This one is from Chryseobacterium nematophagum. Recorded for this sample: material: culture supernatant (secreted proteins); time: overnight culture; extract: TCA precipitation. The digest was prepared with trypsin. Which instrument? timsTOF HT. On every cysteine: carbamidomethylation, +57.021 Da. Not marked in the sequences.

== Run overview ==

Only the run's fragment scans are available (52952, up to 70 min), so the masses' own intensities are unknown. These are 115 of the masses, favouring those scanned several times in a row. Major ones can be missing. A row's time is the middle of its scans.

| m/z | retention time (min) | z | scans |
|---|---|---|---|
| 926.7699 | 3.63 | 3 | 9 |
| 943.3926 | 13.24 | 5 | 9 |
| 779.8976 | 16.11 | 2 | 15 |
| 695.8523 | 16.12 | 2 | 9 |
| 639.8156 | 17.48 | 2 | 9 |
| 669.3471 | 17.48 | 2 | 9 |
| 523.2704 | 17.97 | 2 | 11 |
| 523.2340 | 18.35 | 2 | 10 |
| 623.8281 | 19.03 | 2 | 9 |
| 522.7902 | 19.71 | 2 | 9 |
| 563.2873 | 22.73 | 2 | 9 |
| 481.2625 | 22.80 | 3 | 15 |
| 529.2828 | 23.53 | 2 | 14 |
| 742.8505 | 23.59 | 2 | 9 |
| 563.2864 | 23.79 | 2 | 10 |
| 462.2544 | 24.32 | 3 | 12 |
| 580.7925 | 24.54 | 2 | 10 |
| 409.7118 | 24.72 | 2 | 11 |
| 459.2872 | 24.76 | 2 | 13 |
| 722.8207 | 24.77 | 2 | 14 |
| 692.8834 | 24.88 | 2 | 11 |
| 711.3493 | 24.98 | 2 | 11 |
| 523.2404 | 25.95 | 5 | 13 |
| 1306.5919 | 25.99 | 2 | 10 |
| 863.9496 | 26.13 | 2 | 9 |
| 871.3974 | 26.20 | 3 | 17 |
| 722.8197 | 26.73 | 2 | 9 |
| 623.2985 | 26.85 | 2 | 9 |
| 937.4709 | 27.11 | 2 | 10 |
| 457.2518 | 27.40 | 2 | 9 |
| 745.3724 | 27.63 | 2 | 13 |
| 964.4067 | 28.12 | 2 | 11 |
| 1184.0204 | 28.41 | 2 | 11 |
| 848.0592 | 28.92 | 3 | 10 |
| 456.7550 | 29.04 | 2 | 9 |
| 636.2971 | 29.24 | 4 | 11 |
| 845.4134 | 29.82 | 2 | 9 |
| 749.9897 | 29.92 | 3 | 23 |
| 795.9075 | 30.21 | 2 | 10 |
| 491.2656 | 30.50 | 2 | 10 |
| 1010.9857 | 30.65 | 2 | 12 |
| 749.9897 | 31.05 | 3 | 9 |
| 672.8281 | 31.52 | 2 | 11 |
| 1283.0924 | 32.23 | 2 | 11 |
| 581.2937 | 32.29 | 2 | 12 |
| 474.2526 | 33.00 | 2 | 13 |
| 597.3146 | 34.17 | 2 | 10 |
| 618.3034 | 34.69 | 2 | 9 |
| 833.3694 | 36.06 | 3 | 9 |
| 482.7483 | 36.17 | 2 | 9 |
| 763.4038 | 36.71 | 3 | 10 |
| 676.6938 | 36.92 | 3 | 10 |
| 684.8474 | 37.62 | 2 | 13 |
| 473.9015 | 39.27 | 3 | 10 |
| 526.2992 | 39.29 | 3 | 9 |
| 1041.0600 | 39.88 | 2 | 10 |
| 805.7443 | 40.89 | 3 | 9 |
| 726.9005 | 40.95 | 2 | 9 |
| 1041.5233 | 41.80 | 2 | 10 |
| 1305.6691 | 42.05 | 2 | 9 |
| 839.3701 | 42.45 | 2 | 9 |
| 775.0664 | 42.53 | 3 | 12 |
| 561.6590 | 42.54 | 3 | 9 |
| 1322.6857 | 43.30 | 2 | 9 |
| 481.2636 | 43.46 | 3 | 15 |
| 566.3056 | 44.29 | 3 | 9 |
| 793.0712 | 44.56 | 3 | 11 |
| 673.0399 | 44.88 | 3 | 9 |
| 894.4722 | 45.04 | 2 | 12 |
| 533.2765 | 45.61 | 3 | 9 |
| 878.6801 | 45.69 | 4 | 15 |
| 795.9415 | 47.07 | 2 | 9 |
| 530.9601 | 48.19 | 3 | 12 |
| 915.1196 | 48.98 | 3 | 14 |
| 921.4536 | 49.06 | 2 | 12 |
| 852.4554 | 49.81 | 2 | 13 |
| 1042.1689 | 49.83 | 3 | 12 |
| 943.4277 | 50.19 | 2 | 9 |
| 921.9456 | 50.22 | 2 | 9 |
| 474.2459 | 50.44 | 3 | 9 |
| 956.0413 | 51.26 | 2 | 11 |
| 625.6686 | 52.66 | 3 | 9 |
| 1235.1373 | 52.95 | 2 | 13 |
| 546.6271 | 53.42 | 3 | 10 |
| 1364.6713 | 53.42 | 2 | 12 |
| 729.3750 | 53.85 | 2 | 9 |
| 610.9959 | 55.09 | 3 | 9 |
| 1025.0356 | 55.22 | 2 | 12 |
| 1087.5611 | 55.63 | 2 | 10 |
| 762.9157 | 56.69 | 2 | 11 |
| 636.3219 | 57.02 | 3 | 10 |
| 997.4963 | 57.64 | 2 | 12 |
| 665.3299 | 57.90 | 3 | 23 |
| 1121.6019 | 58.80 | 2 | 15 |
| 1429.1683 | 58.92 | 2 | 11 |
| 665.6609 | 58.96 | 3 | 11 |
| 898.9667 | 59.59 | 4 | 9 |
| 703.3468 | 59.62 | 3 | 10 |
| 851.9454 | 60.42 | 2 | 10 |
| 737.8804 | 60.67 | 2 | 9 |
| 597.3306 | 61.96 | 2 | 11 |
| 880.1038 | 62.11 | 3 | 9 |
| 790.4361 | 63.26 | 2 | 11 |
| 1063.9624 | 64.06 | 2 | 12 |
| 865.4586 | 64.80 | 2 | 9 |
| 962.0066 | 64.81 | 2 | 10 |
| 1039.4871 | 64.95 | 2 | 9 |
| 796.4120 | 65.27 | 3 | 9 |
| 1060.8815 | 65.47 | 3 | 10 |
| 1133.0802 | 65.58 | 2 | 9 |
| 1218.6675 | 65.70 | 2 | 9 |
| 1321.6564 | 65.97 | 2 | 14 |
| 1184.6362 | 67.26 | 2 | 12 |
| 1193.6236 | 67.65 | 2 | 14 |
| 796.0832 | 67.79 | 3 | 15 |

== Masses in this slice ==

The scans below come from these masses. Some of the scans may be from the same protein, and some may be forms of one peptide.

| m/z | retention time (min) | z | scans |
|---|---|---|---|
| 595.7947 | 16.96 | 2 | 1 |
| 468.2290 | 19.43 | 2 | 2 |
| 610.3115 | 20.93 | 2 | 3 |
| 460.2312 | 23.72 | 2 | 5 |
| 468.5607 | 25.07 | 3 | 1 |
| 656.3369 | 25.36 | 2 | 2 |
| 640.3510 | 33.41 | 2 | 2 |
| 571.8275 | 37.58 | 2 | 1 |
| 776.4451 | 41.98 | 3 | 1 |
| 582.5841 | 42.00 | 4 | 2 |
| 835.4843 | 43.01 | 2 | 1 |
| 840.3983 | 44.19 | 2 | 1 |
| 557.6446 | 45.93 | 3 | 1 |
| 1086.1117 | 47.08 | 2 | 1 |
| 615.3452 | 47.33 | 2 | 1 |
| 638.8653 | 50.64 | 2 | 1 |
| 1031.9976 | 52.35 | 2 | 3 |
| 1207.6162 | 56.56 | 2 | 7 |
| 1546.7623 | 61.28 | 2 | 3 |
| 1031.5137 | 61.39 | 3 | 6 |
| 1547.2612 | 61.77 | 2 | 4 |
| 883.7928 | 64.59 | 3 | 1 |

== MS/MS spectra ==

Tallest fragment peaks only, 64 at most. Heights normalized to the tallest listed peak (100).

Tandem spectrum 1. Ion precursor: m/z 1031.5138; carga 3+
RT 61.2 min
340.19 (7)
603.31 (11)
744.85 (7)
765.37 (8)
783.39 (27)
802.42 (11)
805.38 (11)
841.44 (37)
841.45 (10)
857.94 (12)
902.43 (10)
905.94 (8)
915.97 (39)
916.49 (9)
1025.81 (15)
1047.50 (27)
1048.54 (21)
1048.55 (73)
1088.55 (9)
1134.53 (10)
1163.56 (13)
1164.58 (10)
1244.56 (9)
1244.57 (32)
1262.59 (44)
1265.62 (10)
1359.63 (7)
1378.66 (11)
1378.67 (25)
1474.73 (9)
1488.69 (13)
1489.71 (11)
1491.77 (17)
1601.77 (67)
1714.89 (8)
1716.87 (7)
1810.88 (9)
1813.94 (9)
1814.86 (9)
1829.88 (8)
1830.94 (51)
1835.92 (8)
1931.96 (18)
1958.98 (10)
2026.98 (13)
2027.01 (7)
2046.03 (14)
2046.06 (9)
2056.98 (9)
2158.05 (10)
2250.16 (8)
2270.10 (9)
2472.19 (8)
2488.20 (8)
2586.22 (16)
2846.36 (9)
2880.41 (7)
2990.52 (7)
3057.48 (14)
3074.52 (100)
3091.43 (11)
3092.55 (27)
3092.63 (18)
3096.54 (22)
Possible sequences:
- VIEFNSDLESQPELLNTDPYGDGWIIK [0.90]
Protein: Glycine cleavage system H protein (gcvH, A0A3M7LE55)
Peak annotations: 1048.55 is y9; 1163.56 is y10; 1378.66 is y12; 1491.77 is y13; 1830.94 is y16; 915.97 is y16++; 1958.98 is y17; 2046.03 is y18; 2880.41 is y25; 603.31 is b5; 805.38 is b7; 1047.50 is b9; 1134.53 is b10; 1262.59 is b11; 1359.63 is b12; 1488.69 is b13; 1601.77 is b14; 1474.73 is y13-NH3; 1716.87 is y15-NH3; 2158.05 is y19-NH3; 2270.10 is y20-H2O; 2472.19 is y22-H2O; 2586.22 is y23-H2O; 1244.57 is b11-H2O; 1810.88 is b16-H2O; 2026.98 is b18-H2O

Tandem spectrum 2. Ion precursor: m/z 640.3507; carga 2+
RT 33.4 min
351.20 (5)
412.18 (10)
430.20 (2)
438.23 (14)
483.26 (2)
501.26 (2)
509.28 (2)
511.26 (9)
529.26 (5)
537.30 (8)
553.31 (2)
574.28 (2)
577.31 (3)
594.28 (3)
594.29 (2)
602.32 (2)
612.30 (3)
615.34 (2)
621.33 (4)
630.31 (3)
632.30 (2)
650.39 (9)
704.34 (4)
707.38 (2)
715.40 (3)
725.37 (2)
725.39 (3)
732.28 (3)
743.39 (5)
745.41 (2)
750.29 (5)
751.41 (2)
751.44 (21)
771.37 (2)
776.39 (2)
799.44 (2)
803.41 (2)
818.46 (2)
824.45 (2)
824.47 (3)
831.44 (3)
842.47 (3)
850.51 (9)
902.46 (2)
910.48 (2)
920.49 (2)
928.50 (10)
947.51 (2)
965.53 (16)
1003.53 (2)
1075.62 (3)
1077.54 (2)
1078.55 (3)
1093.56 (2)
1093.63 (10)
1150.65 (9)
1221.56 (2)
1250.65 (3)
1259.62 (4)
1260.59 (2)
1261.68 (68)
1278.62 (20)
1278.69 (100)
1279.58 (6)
Possible sequences:
- EGKDVTLVSFGK [0.99]
Protein: Pyruvate dehydrogenase complex E1 component subunit beta (D1631_06545, A0A3M7THD6)
Peak annotations: 351.20 is y3; 438.23 is y4; 537.30 is y5; 650.39 is y6; 751.44 is y7; 850.51 is y8; 965.53 is y9; 1093.63 is y10; 1150.65 is y11; 430.20 is b4; 529.26 is b5; 630.31 is b6; 743.39 is b7; 842.47 is b8; 947.51 is y9-H2O; 1075.62 is y10-H2O; 412.18 is b4-H2O; 511.26 is b5-H2O; 612.30 is b6-H2O; 725.39 is b7-H2O; 824.45 is b8-H2O; 602.32 is a6; 715.40 is a7

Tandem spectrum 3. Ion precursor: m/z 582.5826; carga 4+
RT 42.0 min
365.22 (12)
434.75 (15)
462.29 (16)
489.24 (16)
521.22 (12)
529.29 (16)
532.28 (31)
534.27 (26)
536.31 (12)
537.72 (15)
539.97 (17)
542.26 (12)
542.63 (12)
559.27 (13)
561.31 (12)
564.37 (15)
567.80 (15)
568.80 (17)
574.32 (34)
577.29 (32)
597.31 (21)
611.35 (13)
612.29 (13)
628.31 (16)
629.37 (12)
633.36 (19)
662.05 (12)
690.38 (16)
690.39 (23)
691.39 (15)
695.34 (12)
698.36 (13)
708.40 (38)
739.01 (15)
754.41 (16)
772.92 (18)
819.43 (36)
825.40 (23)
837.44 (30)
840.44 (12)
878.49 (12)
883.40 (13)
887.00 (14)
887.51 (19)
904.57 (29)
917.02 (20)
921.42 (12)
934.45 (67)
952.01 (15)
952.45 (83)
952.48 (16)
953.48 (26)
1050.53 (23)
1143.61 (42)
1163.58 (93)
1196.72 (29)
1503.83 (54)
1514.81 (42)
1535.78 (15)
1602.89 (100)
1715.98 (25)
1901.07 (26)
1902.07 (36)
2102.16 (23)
Possible sequences:
- IIEAAGGIVNNENKDILFIKR [0.90]
Protein: NUDIX domain-containing protein (D1632_07910, A0A3M7LDI6)
Peak annotations: 904.57 is y7; 1503.83 is y12; 1602.89 is y13; 1715.98 is y14; 887.00 is y15++; 1901.07 is y17; 629.37 is y10-H2O++; 878.49 is y15-NH3++; 887.51 is y15++ M+1; 1902.07 is y17 M+1

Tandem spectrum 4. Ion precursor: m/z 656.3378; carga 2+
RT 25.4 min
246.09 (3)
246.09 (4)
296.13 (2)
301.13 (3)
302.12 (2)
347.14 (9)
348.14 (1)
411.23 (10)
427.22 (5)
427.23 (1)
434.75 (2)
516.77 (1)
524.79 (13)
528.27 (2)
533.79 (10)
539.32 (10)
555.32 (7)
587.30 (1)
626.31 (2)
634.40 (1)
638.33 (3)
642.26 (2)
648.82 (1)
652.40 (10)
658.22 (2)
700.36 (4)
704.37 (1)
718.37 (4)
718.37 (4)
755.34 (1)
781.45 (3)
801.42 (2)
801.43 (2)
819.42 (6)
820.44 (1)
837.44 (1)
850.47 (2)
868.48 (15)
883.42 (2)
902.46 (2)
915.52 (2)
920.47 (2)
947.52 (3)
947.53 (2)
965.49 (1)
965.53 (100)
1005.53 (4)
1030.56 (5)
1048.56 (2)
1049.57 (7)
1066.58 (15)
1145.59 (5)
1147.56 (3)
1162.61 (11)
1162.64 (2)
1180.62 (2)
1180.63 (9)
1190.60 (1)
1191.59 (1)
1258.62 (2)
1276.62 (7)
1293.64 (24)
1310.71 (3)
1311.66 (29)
Possible sequences:
- MNTPSELKYTK [0.99]
Protein: Glycine cleavage system H protein (gcvH, A0A3M7LE55)
Peak annotations: 411.23 is y3; 539.32 is y4; 652.40 is y5; 781.45 is y6; 868.48 is y7; 434.75 is y7++; 965.53 is y8; 1066.58 is y9; 533.79 is y9++; 1180.62 is y10; 246.09 is b2; 347.14 is b3; 634.40 is y5-H2O; 850.47 is y7-H2O; 947.52 is y8-H2O; 1048.56 is y9-H2O; 524.79 is y9-H2O++; 1162.61 is y10-H2O; 642.26 is b6-H2O; 755.34 is b7-H2O; 883.42 is b8-H2O; 1147.56 is b10-H2O; 1311.66 is prec; 427.22 is int PSEL; 555.32 is int PSELK; 718.37 is int PSELKY

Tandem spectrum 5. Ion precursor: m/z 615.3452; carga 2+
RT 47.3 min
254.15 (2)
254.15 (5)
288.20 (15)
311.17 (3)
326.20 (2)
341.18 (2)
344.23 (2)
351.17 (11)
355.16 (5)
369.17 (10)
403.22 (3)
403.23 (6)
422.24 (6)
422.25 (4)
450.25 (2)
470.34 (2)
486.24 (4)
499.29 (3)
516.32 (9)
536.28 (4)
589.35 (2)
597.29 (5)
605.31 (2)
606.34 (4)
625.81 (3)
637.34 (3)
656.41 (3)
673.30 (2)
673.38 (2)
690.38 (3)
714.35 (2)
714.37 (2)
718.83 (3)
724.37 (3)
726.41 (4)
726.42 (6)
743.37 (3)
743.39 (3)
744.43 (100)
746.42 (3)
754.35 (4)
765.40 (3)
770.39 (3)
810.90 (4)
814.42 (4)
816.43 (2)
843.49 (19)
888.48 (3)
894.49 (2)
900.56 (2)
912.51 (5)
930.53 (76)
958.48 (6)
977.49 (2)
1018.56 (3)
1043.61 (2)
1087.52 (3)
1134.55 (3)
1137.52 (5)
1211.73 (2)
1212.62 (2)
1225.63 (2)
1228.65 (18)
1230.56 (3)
Possible sequences:
- EGISVEVIDLR [0.99]
Protein: Pyruvate dehydrogenase complex E1 component subunit beta (D1631_06545, A0A3M7THD6)
Peak annotations: 288.20 is y2; 403.23 is y3; 516.32 is y4; 744.43 is y6; 843.49 is y7; 422.25 is y7++; 930.53 is y8; 1043.61 is y9; 714.37 is b7; 499.29 is y4-NH3; 726.41 is y6-H2O; 912.51 is y8-H2O; 369.17 is b4-H2O; 597.29 is b6-H2O; 606.34 is prec-H2O++

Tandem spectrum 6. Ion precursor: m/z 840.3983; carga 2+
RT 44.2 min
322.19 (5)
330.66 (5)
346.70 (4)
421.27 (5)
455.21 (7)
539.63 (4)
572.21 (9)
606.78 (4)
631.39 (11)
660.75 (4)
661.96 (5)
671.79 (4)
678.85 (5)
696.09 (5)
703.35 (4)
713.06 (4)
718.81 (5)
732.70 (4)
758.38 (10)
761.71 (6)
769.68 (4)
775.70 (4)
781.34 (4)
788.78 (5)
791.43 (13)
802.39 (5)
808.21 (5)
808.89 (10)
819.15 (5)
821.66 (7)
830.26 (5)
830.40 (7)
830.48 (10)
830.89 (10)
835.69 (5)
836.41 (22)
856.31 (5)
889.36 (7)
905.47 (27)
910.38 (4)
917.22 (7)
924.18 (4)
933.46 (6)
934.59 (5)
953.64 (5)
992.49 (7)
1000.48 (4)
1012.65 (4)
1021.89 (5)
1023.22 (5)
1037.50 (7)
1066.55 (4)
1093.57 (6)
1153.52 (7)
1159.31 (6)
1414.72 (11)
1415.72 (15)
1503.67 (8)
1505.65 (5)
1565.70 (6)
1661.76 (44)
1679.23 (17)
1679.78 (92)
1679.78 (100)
Possible sequences:
- QMSGGQWNCPIVFR [0.90]
Protein: Pyruvate dehydrogenase complex E1 component subunit beta (D1631_06545, A0A3M7THD6)
Peak annotations: 322.19 is y2; 631.39 is y5; 791.43 is y6; 905.47 is y7; 889.36 is b8; 1505.65 is b13; 572.21 is b6-NH3; 1679.78 is prec

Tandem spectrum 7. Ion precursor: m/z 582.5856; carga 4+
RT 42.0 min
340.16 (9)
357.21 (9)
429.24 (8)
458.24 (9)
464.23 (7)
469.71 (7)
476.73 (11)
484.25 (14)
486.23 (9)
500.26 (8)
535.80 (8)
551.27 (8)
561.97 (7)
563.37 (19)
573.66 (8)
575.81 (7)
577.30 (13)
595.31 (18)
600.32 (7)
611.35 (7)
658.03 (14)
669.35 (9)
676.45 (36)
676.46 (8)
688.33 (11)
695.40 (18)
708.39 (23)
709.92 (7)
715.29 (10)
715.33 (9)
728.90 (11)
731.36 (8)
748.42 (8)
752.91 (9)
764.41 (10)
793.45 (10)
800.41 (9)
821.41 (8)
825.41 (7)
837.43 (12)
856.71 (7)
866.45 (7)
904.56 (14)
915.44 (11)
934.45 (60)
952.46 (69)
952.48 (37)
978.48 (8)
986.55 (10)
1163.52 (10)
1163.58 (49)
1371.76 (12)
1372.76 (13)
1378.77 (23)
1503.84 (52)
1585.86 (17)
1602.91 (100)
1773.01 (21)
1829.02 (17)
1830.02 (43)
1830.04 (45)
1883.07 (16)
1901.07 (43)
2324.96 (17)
The same precursor as scan 3 and at about the same time. Shared peaks include scan 3's y7, y12, y13 and y17.
Possible sequences:
- IIEAAGGIVNNENKDILFIKR [0.99]
Protein: NUDIX domain-containing protein (D1632_07910, A0A3M7LDI6)
Peak annotations: 563.37 is y4; 676.45 is y5; 904.56 is y7; 695.40 is y11++; 1503.84 is y12; 1602.91 is y13; 1773.01 is y15; 1830.02 is y16; 1901.07 is y17; 986.55 is y18++; 658.03 is y18+++; 1371.76 is y11-H2O; 1372.76 is y11-NH3; 1585.86 is y13-NH3; 793.45 is y13-NH3++; 1883.07 is y17-H2O; 357.21 is int KDI; 486.23 is int NENK

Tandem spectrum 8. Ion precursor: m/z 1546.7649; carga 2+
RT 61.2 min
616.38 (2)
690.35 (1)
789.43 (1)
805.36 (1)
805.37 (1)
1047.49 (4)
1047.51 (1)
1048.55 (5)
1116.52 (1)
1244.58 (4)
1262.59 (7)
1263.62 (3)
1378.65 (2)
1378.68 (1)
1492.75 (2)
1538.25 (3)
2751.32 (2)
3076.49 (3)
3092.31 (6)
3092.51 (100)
The same neutral mass as scan 1, in a different charge state and at about the same time. Shared peaks include scan 1's b7, b9, b11, y9 and y12.
Possible sequences:
- VIEFNSDLESQPELLNTDPYGDGWIIK [0.90]
Protein: Glycine cleavage system H protein (gcvH, A0A3M7LE55)
Peak annotations: 616.38 is y5; 1048.55 is y9; 1378.68 is y12; 2751.32 is y24; 690.35 is b6; 805.37 is b7; 1047.49 is b9; 1262.59 is b11; 1116.52 is b10-H2O; 1244.58 is b11-H2O; 1538.25 is prec-NH3++; 3092.51 is prec

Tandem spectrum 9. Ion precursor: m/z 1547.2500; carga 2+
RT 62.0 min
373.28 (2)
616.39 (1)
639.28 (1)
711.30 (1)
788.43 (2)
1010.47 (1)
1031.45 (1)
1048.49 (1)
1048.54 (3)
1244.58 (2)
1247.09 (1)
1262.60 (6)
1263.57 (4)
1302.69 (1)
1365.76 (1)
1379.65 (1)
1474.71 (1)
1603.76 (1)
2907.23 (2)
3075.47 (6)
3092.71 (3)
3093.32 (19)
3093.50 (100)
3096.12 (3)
Possible sequences:
- VIEFNSDLESQPELLN[Deamidated]TDPYGDGWIIK [0.45]
- VIEFN[Deamidated]SDLESQPELLNTDPYGDGWIIK [0.10]
- something unlisted [0.45]
The doubt is over which residue is modified.
Protein: Glycine cleavage system H protein (gcvH, A0A3M7LE55), if the peptide is right
Peak annotations, assuming the first: 373.28 is y3; 616.39 is y5; 788.43 is y7; 1048.54 is y9; 1379.65 is y12; 1262.60 is b11; 1474.71 is y13-H2O; 1244.58 is b11-H2O; 3093.50 is prec

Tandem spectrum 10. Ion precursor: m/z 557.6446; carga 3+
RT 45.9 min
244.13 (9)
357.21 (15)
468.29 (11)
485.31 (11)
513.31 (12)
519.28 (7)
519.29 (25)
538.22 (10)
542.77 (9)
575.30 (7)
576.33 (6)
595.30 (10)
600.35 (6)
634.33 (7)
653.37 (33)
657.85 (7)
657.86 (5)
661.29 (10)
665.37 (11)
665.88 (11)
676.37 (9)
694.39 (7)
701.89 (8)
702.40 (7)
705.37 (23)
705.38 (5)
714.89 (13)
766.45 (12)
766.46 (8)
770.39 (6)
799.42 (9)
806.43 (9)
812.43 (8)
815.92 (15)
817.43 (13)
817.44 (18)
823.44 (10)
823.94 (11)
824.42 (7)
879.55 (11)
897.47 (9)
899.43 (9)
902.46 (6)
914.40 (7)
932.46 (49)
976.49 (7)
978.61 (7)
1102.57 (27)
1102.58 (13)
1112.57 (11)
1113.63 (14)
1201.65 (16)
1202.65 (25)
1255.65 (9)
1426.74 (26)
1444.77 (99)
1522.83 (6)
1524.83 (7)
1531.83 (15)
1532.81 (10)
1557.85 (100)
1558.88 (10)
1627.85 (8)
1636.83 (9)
Possible sequences:
- ILDKVGIN[Deamidated]YWLAHK [0.99]
Protein: Alpha-lactalbumin (LALBA, P00711, Bos taurus), a common contaminant
Peak annotations: 468.29 is y4; 817.43 is y6; 932.46 is y7; 1102.57 is y9; 1201.65 is y10; 665.37 is y11++; 1444.77 is y12; 1557.85 is y13; 694.39 is b12++; 1524.83 is b13; 1426.74 is y12-H2O; 357.21 is int LDK

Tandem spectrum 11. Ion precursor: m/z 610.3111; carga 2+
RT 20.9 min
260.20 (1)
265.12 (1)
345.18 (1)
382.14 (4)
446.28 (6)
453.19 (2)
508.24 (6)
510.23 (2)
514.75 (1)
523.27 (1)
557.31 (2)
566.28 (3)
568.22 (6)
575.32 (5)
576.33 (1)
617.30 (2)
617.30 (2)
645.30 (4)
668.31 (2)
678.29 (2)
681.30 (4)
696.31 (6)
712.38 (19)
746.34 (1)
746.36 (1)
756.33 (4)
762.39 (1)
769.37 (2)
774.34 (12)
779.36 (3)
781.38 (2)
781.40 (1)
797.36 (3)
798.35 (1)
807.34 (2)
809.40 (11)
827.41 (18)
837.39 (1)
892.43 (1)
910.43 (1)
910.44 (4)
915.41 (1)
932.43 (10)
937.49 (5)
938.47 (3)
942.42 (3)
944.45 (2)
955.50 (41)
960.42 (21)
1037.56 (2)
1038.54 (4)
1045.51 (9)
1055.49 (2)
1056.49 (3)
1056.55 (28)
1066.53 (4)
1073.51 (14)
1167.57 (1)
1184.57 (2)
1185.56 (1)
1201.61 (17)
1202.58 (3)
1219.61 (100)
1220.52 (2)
Possible sequences:
- YTKDHEWIK [0.99]
Protein: Glycine cleavage system H protein (gcvH, A0A3M7LE55)
Peak annotations: 260.20 is y2; 446.28 is y3; 575.32 is y4; 712.38 is y5; 827.41 is y6; 955.50 is y7; 1056.55 is y8; 265.12 is b2; 508.24 is b4; 645.30 is b5; 774.34 is b6; 960.42 is b7; 1073.51 is b8; 557.31 is y4-H2O; 809.40 is y6-H2O; 937.49 is y7-H2O; 938.47 is y7-NH3; 1038.54 is y8-H2O; 756.33 is b6-H2O; 942.42 is b7-H2O; 1055.49 is b8-H2O; 617.30 is a5; 746.34 is a6; 932.43 is a7; 1045.51 is a8; 1219.61 is prec; 345.18 is int TKD; 382.14 is int DHE; 453.19 is int HEW; 510.23 is int KDHE; 566.28 is int HEWI; 568.22 is int DHEW; 1056.49 is b8-H2O M+1

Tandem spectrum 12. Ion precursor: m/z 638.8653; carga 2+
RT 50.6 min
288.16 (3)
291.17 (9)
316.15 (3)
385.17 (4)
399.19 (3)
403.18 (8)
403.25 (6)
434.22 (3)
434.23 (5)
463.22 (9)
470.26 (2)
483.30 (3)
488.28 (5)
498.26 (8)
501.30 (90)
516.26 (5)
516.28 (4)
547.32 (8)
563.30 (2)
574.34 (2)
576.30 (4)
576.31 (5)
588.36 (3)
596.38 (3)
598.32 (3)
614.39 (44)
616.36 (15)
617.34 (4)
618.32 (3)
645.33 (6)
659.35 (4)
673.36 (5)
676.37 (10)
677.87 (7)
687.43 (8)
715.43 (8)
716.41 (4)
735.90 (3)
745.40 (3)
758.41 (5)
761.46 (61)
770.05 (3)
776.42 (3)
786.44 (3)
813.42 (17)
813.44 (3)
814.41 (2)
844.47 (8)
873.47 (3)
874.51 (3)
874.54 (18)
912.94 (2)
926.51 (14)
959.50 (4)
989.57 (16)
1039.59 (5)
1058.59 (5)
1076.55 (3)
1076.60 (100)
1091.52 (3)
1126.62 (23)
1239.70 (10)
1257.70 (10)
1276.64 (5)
Possible sequences:
- TVSDLFLPISGK [0.99]
Protein: Glycine cleavage system H protein (gcvH, A0A3M7LE55)
Peak annotations: 291.17 is y3; 501.30 is y5; 614.39 is y6; 761.46 is y7; 874.54 is y8; 989.57 is y9; 1076.60 is y10; 288.16 is b3; 403.18 is b4; 516.26 is b5; 776.42 is b7; 873.47 is b8; 596.38 is y6-H2O; 1058.59 is y10-H2O; 385.17 is b4-H2O; 498.26 is b5-H2O; 645.33 is b6-H2O; 758.41 is b7-H2O; 488.28 is a5; 316.15 is int SDL; 463.22 is int SDLF

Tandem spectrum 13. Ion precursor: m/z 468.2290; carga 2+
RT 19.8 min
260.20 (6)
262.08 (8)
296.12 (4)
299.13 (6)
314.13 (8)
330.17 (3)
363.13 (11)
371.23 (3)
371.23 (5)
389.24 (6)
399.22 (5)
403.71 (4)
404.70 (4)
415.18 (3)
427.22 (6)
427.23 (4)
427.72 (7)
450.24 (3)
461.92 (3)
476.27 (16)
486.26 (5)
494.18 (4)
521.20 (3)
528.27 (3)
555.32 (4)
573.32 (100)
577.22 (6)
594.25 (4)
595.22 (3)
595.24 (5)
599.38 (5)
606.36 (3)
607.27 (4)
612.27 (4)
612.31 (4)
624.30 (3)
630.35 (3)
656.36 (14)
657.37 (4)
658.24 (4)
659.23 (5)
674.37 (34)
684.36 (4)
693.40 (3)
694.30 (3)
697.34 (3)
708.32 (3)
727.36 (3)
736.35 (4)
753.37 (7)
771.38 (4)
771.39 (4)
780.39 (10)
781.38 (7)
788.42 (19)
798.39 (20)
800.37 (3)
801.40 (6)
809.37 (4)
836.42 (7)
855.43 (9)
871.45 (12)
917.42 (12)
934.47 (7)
Possible sequences:
- M[Oxidation]NTPSELK [0.99]
Protein: Glycine cleavage system H protein (gcvH, A0A3M7LE55)
Peak annotations: 260.20 is y2; 389.24 is y3; 476.27 is y4; 573.32 is y5; 674.37 is y6; 788.42 is y7; 262.08 is b2; 363.13 is b3; 371.23 is y3-H2O; 555.32 is y5-H2O; 656.36 is y6-H2O; 771.38 is y7-NH3; 612.27 is b6-CH4SO; 658.24 is b6-H2O; 659.23 is b6-NH3; 296.12 is int PSE-H2O; 314.13 is int PSE; 330.17 is int SEL; 427.22 is int PSEL

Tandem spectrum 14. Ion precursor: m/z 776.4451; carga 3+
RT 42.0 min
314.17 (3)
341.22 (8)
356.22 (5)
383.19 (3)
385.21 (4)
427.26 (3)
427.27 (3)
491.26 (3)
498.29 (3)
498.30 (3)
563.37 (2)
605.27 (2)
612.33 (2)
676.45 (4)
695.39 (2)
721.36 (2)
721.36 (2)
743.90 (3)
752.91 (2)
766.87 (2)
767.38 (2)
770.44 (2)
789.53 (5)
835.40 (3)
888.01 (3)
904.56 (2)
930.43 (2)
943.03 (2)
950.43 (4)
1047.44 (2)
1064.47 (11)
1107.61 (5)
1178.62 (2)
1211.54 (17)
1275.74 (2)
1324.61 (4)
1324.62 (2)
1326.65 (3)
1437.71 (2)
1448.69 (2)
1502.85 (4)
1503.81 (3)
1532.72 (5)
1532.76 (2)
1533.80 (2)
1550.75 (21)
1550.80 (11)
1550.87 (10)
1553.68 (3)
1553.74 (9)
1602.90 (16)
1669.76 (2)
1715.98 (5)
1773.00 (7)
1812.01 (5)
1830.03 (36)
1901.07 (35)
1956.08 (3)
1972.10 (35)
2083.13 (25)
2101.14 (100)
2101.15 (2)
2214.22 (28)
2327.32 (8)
The same neutral mass as scan 7, in a different charge state and at about the same time. Shared peaks include scan 7's y5, y7, y11++, y12, y13, y15, y16 and y17.
Possible sequences:
- IIEAAGGIVNNENKDILFIKR [0.99]
Protein: NUDIX domain-containing protein (D1632_07910, A0A3M7LDI6)
Peak annotations: 563.37 is y4; 676.45 is y5; 789.53 is y6; 904.56 is y7; 1275.74 is y10; 695.39 is y11++; 1503.81 is y12; 1602.90 is y13; 1715.98 is y14; 1773.00 is y15; 1830.03 is y16; 1901.07 is y17; 1972.10 is y18; 2101.14 is y19; 2214.22 is y20; 1107.61 is y20++; 356.22 is b3; 427.26 is b4; 498.29 is b5; 612.33 is b7; 743.90 is y12-NH3++; 1812.01 is y16-H2O; 2083.13 is y19-H2O; 770.44 is prec-H2O+++; 2327.32 is prec; 385.21 is int IEAA

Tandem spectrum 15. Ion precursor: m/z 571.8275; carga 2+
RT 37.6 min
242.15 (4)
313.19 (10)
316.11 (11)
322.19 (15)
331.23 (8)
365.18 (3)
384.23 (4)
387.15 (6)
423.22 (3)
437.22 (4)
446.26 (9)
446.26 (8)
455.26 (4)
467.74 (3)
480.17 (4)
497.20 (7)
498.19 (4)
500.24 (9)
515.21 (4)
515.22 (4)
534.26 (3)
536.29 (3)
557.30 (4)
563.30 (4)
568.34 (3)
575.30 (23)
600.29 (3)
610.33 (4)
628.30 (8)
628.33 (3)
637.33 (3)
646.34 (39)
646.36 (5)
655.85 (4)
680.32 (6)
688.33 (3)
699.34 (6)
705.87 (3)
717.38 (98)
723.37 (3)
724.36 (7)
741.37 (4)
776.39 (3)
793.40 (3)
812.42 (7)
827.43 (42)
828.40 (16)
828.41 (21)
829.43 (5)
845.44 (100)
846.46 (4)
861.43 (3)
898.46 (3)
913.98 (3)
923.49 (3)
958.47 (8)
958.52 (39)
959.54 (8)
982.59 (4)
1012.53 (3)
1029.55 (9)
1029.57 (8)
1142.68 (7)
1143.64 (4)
Possible sequences:
- LAIQAAEDLAK [0.99]
Protein: Pyruvate dehydrogenase complex E1 component subunit beta (D1631_06545, A0A3M7THD6)
Peak annotations: 331.23 is y3; 446.26 is y4; 575.30 is y5; 646.34 is y6; 717.38 is y7; 845.44 is y8; 423.22 is y8++; 958.52 is y9; 1029.55 is y10; 568.34 is b6; 812.42 is b8; 557.30 is y5-H2O; 628.33 is y6-H2O; 827.43 is y8-H2O; 828.41 is y8-NH3; 1012.53 is y10-NH3; 242.15 is int IQ; 313.19 is int AIQ; 316.11 is int AED; 384.23 is int AIQA; 387.15 is int AAED

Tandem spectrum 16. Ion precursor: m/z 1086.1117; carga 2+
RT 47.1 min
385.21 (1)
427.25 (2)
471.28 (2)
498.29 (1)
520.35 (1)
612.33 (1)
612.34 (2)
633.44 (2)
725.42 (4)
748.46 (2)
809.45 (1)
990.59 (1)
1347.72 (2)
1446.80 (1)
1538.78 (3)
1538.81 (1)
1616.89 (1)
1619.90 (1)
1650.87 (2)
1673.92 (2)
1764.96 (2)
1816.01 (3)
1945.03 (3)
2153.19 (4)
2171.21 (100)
Compared with scan 3, the neutral mass is about 156.09 Da lighter. Shifted by that mass: that scan's y7 to 748.46 (y6 here), y12 to 1347.72 (y11 here), y13 to 1446.80 (y12 here).
Possible sequences:
- IIEAAGGIVNNENKDILFIK [0.99]
Protein: NUDIX domain-containing protein (D1632_07910, A0A3M7LDI6)
Peak annotations: 520.35 is y4; 633.44 is y5; 748.46 is y6; 990.59 is y8; 1347.72 is y11; 1446.80 is y12; 1616.89 is y14; 1673.92 is y15; 1816.01 is y17; 1945.03 is y18; 427.25 is b4; 498.29 is b5; 612.33 is b7; 725.42 is b8; 1538.78 is b15; 1764.96 is b17; 2171.21 is prec; 385.21 is int IEAA

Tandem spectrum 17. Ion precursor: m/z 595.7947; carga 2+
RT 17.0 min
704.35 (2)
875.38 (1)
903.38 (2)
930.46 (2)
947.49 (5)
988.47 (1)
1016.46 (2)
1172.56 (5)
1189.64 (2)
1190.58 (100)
Possible sequences:
- NESREESAIR [0.90]
Protein: NUDIX domain-containing protein (D1632_07910, A0A3M7LDI6)
Peak annotations: 704.35 is y6; 947.49 is y8; 903.38 is b8; 1016.46 is b9; 930.46 is y8-NH3; 875.38 is a8; 988.47 is a9; 1190.58 is prec

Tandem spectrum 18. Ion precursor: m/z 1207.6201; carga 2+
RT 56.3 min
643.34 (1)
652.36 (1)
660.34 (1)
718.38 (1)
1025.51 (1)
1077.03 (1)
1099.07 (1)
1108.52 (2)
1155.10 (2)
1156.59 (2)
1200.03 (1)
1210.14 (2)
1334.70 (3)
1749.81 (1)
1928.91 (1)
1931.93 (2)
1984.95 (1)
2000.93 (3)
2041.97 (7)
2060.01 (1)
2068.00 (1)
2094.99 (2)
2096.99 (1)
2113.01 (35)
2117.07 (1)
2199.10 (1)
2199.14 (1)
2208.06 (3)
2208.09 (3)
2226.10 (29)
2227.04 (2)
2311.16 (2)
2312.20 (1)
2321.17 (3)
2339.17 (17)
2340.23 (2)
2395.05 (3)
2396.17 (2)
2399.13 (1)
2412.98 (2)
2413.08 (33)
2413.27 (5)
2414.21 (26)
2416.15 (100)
Possible sequences:
- LEIAEGADHTALLSAEEYQAIIG [0.90]
Protein: Glycine cleavage system H protein (gcvH, A0A3M7LE55)
Peak annotations: 1108.52 is b11; 1334.70 is b13; 2041.97 is b19; 2113.01 is b20; 2226.10 is b21; 2339.17 is b22; 2094.99 is b20-H2O; 2208.09 is b21-H2O; 2321.17 is b22-H2O; 2414.21 is prec

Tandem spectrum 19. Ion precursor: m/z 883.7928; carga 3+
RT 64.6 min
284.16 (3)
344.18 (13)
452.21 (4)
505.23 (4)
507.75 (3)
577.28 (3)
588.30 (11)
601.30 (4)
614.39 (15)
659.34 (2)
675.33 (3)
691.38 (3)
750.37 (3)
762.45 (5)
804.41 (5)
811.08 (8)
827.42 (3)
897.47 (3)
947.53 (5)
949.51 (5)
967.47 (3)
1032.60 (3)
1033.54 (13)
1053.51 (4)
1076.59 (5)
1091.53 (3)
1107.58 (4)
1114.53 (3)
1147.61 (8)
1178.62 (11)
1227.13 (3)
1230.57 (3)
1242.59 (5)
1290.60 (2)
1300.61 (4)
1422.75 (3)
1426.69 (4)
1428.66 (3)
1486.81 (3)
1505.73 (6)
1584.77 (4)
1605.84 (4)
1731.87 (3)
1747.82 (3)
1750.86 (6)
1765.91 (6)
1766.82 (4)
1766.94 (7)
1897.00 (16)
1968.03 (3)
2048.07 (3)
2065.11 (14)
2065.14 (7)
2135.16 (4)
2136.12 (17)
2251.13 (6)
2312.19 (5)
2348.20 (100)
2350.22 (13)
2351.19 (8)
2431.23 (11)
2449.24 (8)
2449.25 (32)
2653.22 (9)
Possible sequences:
- VTTPDAPAPYSAALFAEWFPKLEK [0.99]
Protein: Pyruvate dehydrogenase complex E1 component subunit beta (D1631_06545, A0A3M7THD6)
Peak annotations: 614.39 is y5; 947.53 is y7; 1076.59 is y8; 1147.61 is y9; 1897.00 is y16; 1968.03 is y17; 2065.11 is y18; 2136.12 is y19; 2251.13 is y20; 2348.20 is y21; 2449.24 is y22; 1242.59 is b13; 2048.07 is y18-NH3; 2431.23 is y22-H2O; 284.16 is b3-H2O; 1178.62 is b22-H2O++; 452.21 is int PDAPA

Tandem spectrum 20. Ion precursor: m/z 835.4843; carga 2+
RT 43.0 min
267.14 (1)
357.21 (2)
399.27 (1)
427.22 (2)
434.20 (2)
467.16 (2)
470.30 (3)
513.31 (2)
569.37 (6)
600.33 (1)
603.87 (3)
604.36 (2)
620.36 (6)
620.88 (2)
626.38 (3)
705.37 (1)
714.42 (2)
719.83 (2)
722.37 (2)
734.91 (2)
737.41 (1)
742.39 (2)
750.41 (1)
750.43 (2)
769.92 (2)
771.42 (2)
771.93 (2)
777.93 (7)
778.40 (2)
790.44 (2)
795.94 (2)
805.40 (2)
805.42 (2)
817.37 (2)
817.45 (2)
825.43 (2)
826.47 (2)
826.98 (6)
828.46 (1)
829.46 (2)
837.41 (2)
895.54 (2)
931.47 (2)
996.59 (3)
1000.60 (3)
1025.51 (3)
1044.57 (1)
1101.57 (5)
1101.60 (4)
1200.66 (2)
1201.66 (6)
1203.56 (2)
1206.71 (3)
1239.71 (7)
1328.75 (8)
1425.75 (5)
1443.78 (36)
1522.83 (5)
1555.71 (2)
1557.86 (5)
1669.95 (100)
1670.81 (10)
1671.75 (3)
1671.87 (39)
Possible sequences:
- ILDKVGINYWLAHK [0.99]
Protein: Alpha-lactalbumin (LALBA, P00711, Bos taurus), a common contaminant
Peak annotations: 817.45 is y6; 931.47 is y7; 1044.57 is y8; 1101.60 is y9; 1200.66 is y10; 1328.75 is y11; 1443.78 is y12; 470.30 is b4; 569.37 is b5; 626.38 is b6; 267.14 is y2-NH3; 1425.75 is y12-H2O; 769.92 is y13-H2O++; 826.47 is prec-H2O++; 826.98 is prec-NH3++; 1669.95 is prec; 357.21 is int LDK

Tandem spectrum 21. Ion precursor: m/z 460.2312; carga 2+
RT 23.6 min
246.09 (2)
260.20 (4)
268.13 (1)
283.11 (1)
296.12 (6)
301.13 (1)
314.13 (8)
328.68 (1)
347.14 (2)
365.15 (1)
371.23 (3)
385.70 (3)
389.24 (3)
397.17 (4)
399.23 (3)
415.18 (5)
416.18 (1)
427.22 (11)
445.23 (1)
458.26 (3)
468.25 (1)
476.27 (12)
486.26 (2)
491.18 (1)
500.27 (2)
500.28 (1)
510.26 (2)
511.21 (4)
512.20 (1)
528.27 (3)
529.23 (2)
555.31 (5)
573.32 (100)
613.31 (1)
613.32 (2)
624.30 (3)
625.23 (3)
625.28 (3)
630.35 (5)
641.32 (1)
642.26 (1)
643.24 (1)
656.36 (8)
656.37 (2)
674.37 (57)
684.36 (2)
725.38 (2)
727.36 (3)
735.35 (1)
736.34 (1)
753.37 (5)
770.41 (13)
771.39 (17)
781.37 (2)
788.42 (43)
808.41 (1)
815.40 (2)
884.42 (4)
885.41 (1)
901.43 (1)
Compared with scan 13, the neutral mass is about 16.00 Da lighter. Recurring here: that scan's y2, y3, y4, y5, y6 and y7. Moved by the same mass: that scan's b2 to 246.09, b3 to 347.14.
Possible sequences:
- MNTPSELK [0.99]
Protein: Glycine cleavage system H protein (gcvH, A0A3M7LE55)
Peak annotations: 260.20 is y2; 389.24 is y3; 476.27 is y4; 573.32 is y5; 674.37 is y6; 788.42 is y7; 246.09 is b2; 347.14 is b3; 371.23 is y3-H2O; 458.26 is y4-H2O; 555.31 is y5-H2O; 656.36 is y6-H2O; 328.68 is y6-H2O++; 770.41 is y7-H2O; 771.39 is y7-NH3; 385.70 is y7-H2O++; 642.26 is b6-H2O; 643.24 is b6-NH3; 296.12 is int PSE-H2O; 314.13 is int PSE; 415.18 is int TPSE; 427.22 is int PSEL

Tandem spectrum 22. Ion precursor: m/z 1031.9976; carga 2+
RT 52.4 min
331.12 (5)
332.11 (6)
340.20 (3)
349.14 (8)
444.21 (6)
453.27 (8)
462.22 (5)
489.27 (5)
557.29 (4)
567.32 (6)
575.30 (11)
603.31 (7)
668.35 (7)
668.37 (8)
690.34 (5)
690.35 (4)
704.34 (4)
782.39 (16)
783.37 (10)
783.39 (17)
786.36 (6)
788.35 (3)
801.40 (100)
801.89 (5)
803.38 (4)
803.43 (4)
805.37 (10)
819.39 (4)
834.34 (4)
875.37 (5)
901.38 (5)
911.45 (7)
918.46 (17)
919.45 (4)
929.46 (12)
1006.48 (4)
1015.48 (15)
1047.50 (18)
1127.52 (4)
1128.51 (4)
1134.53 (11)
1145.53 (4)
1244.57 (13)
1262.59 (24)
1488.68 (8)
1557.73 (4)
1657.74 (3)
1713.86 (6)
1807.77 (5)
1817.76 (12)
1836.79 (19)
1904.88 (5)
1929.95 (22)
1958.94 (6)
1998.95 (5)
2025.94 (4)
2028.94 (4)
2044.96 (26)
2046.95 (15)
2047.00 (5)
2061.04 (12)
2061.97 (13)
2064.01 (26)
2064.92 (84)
Relative to scan 8, this peptide measures about 1029.53 Da lighter. The peaks in common include that scan's b6, b7, b9 and b11. Moved by the same mass: that scan's y12 to 349.14 (y3 here).
Possible sequences:
- VIEFNSDLESQPELLNTD [0.99]
Protein: Glycine cleavage system H protein (gcvH, A0A3M7LE55)
Peak annotations: 349.14 is y3; 462.22 is y4; 575.30 is y5; 704.34 is y6; 801.40 is y7; 929.46 is y8; 1145.53 is y10; 489.27 is b4; 603.31 is b5; 690.34 is b6; 805.37 is b7; 918.46 is b8; 1047.50 is b9; 1134.53 is b10; 1262.59 is b11; 1488.68 is b13; 1929.95 is b17; 331.12 is y3-H2O; 332.11 is y3-NH3; 444.21 is y4-H2O; 557.29 is y5-H2O; 783.39 is y7-H2O; 911.45 is y8-H2O; 1127.52 is y10-H2O; 1128.51 is y10-NH3; 788.35 is b7-NH3; 1244.57 is b11-H2O; 453.27 is int PELL; 567.32 is int PELLN

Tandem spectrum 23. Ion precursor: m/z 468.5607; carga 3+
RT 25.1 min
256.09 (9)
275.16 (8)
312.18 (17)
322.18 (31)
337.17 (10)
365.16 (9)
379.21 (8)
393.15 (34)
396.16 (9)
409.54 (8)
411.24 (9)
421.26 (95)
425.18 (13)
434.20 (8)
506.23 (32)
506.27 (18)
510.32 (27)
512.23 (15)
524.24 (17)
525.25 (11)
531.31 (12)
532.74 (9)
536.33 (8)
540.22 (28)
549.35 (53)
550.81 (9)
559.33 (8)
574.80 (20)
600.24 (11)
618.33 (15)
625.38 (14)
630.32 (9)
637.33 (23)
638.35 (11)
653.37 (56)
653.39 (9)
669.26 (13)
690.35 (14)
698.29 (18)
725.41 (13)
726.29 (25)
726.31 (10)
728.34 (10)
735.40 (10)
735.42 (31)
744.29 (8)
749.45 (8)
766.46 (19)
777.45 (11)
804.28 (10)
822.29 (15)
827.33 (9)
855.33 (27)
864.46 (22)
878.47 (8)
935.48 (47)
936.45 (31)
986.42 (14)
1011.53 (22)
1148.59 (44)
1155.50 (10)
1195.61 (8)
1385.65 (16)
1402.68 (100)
Possible sequences:
- NYDGLLGYGEFR [0.80]
- something unlisted [0.20]
Protein: DUF5103 domain-containing protein (D1631_16170, A0A3M7TIJ4), if the peptide is right
Peak annotations: 322.18 is y2; 728.34 is y6; 1011.53 is y9; 506.27 is y9++; 434.20 is y3-NH3

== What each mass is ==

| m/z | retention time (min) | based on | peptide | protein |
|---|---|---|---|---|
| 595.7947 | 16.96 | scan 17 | NESREESAIR | NUDIX domain-containing protein (A0A3M7LDI6) |
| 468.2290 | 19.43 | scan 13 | M[Oxidation]NTPSELK | gcvH |
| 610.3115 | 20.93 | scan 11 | YTKDHEWIK | gcvH |
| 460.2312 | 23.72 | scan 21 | MNTPSELK | gcvH |
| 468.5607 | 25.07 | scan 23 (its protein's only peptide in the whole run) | NYDGLLGYGEFR (uncertain) | DUF5103 domain-containing protein (A0A3M7TIJ4), if the peptide is right (rests on one peptide) |
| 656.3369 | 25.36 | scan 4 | MNTPSELKYTK | gcvH |
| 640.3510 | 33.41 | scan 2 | EGKDVTLVSFGK | Pyruvate dehydrogenase complex E1 component subunit beta (A0A3M7THD6) |
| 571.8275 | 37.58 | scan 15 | LAIQAAEDLAK | Pyruvate dehydrogenase complex E1 component subunit beta (A0A3M7THD6) |
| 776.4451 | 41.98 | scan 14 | IIEAAGGIVNNENKDILFIKR | NUDIX domain-containing protein (A0A3M7LDI6) |
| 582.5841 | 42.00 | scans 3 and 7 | IIEAAGGIVNNENKDILFIKR | NUDIX domain-containing protein (A0A3M7LDI6) |
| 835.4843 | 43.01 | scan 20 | ILDKVGINYWLAHK | LALBA of Bos taurus, a contaminant |
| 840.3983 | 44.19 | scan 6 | QMSGGQWNCPIVFR | Pyruvate dehydrogenase complex E1 component subunit beta (A0A3M7THD6) |
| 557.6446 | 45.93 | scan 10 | ILDKVGIN[Deamidated]YWLAHK | LALBA of Bos taurus, a contaminant |
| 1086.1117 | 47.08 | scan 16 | IIEAAGGIVNNENKDILFIK | NUDIX domain-containing protein (A0A3M7LDI6) |
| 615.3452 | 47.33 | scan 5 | EGISVEVIDLR | Pyruvate dehydrogenase complex E1 component subunit beta (A0A3M7THD6) |
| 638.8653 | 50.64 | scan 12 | TVSDLFLPISGK | gcvH |
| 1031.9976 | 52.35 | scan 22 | VIEFNSDLESQPELLNTD | gcvH |
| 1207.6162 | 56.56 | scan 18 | LEIAEGADHTALLSAEEYQAIIG | gcvH |
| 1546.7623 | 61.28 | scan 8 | VIEFNSDLESQPELLNTDPYGDGWIIK | gcvH |
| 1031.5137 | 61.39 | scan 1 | VIEFNSDLESQPELLNTDPYGDGWIIK | gcvH |
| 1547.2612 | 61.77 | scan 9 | VIEFNSDLESQPELLN[Deamidated]TDPYGDGWIIK (only a guess) | gcvH, if the peptide is right |
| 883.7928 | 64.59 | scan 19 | VTTPDAPAPYSAALFAEWFPKLEK | Pyruvate dehydrogenase complex E1 component subunit beta (A0A3M7THD6) |

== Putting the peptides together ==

- Scans 1, 4, 8, 11, 12, 13, 18, 21 and 22: 7 peptides of Glycine cleavage system H protein (gcvH, A0A3M7LE55). These scans cover residues 1-17 and 64-125 of its 125 residues. Scan 9 may belong here too.
- Scans 2, 5, 6, 15 and 19: 5 peptides of Pyruvate dehydrogenase complex E1 component subunit beta (D1631_06545, A0A3M7THD6). These scans cover residues 103-116, 200-211, 215-236 and 291-314 of its 326 residues.
- Scans 3, 7, 14, 16 and 17: 3 peptides of NUDIX domain-containing protein (D1632_07910, A0A3M7LDI6). These scans cover residues 67-87 and 101-110 of its 202 residues.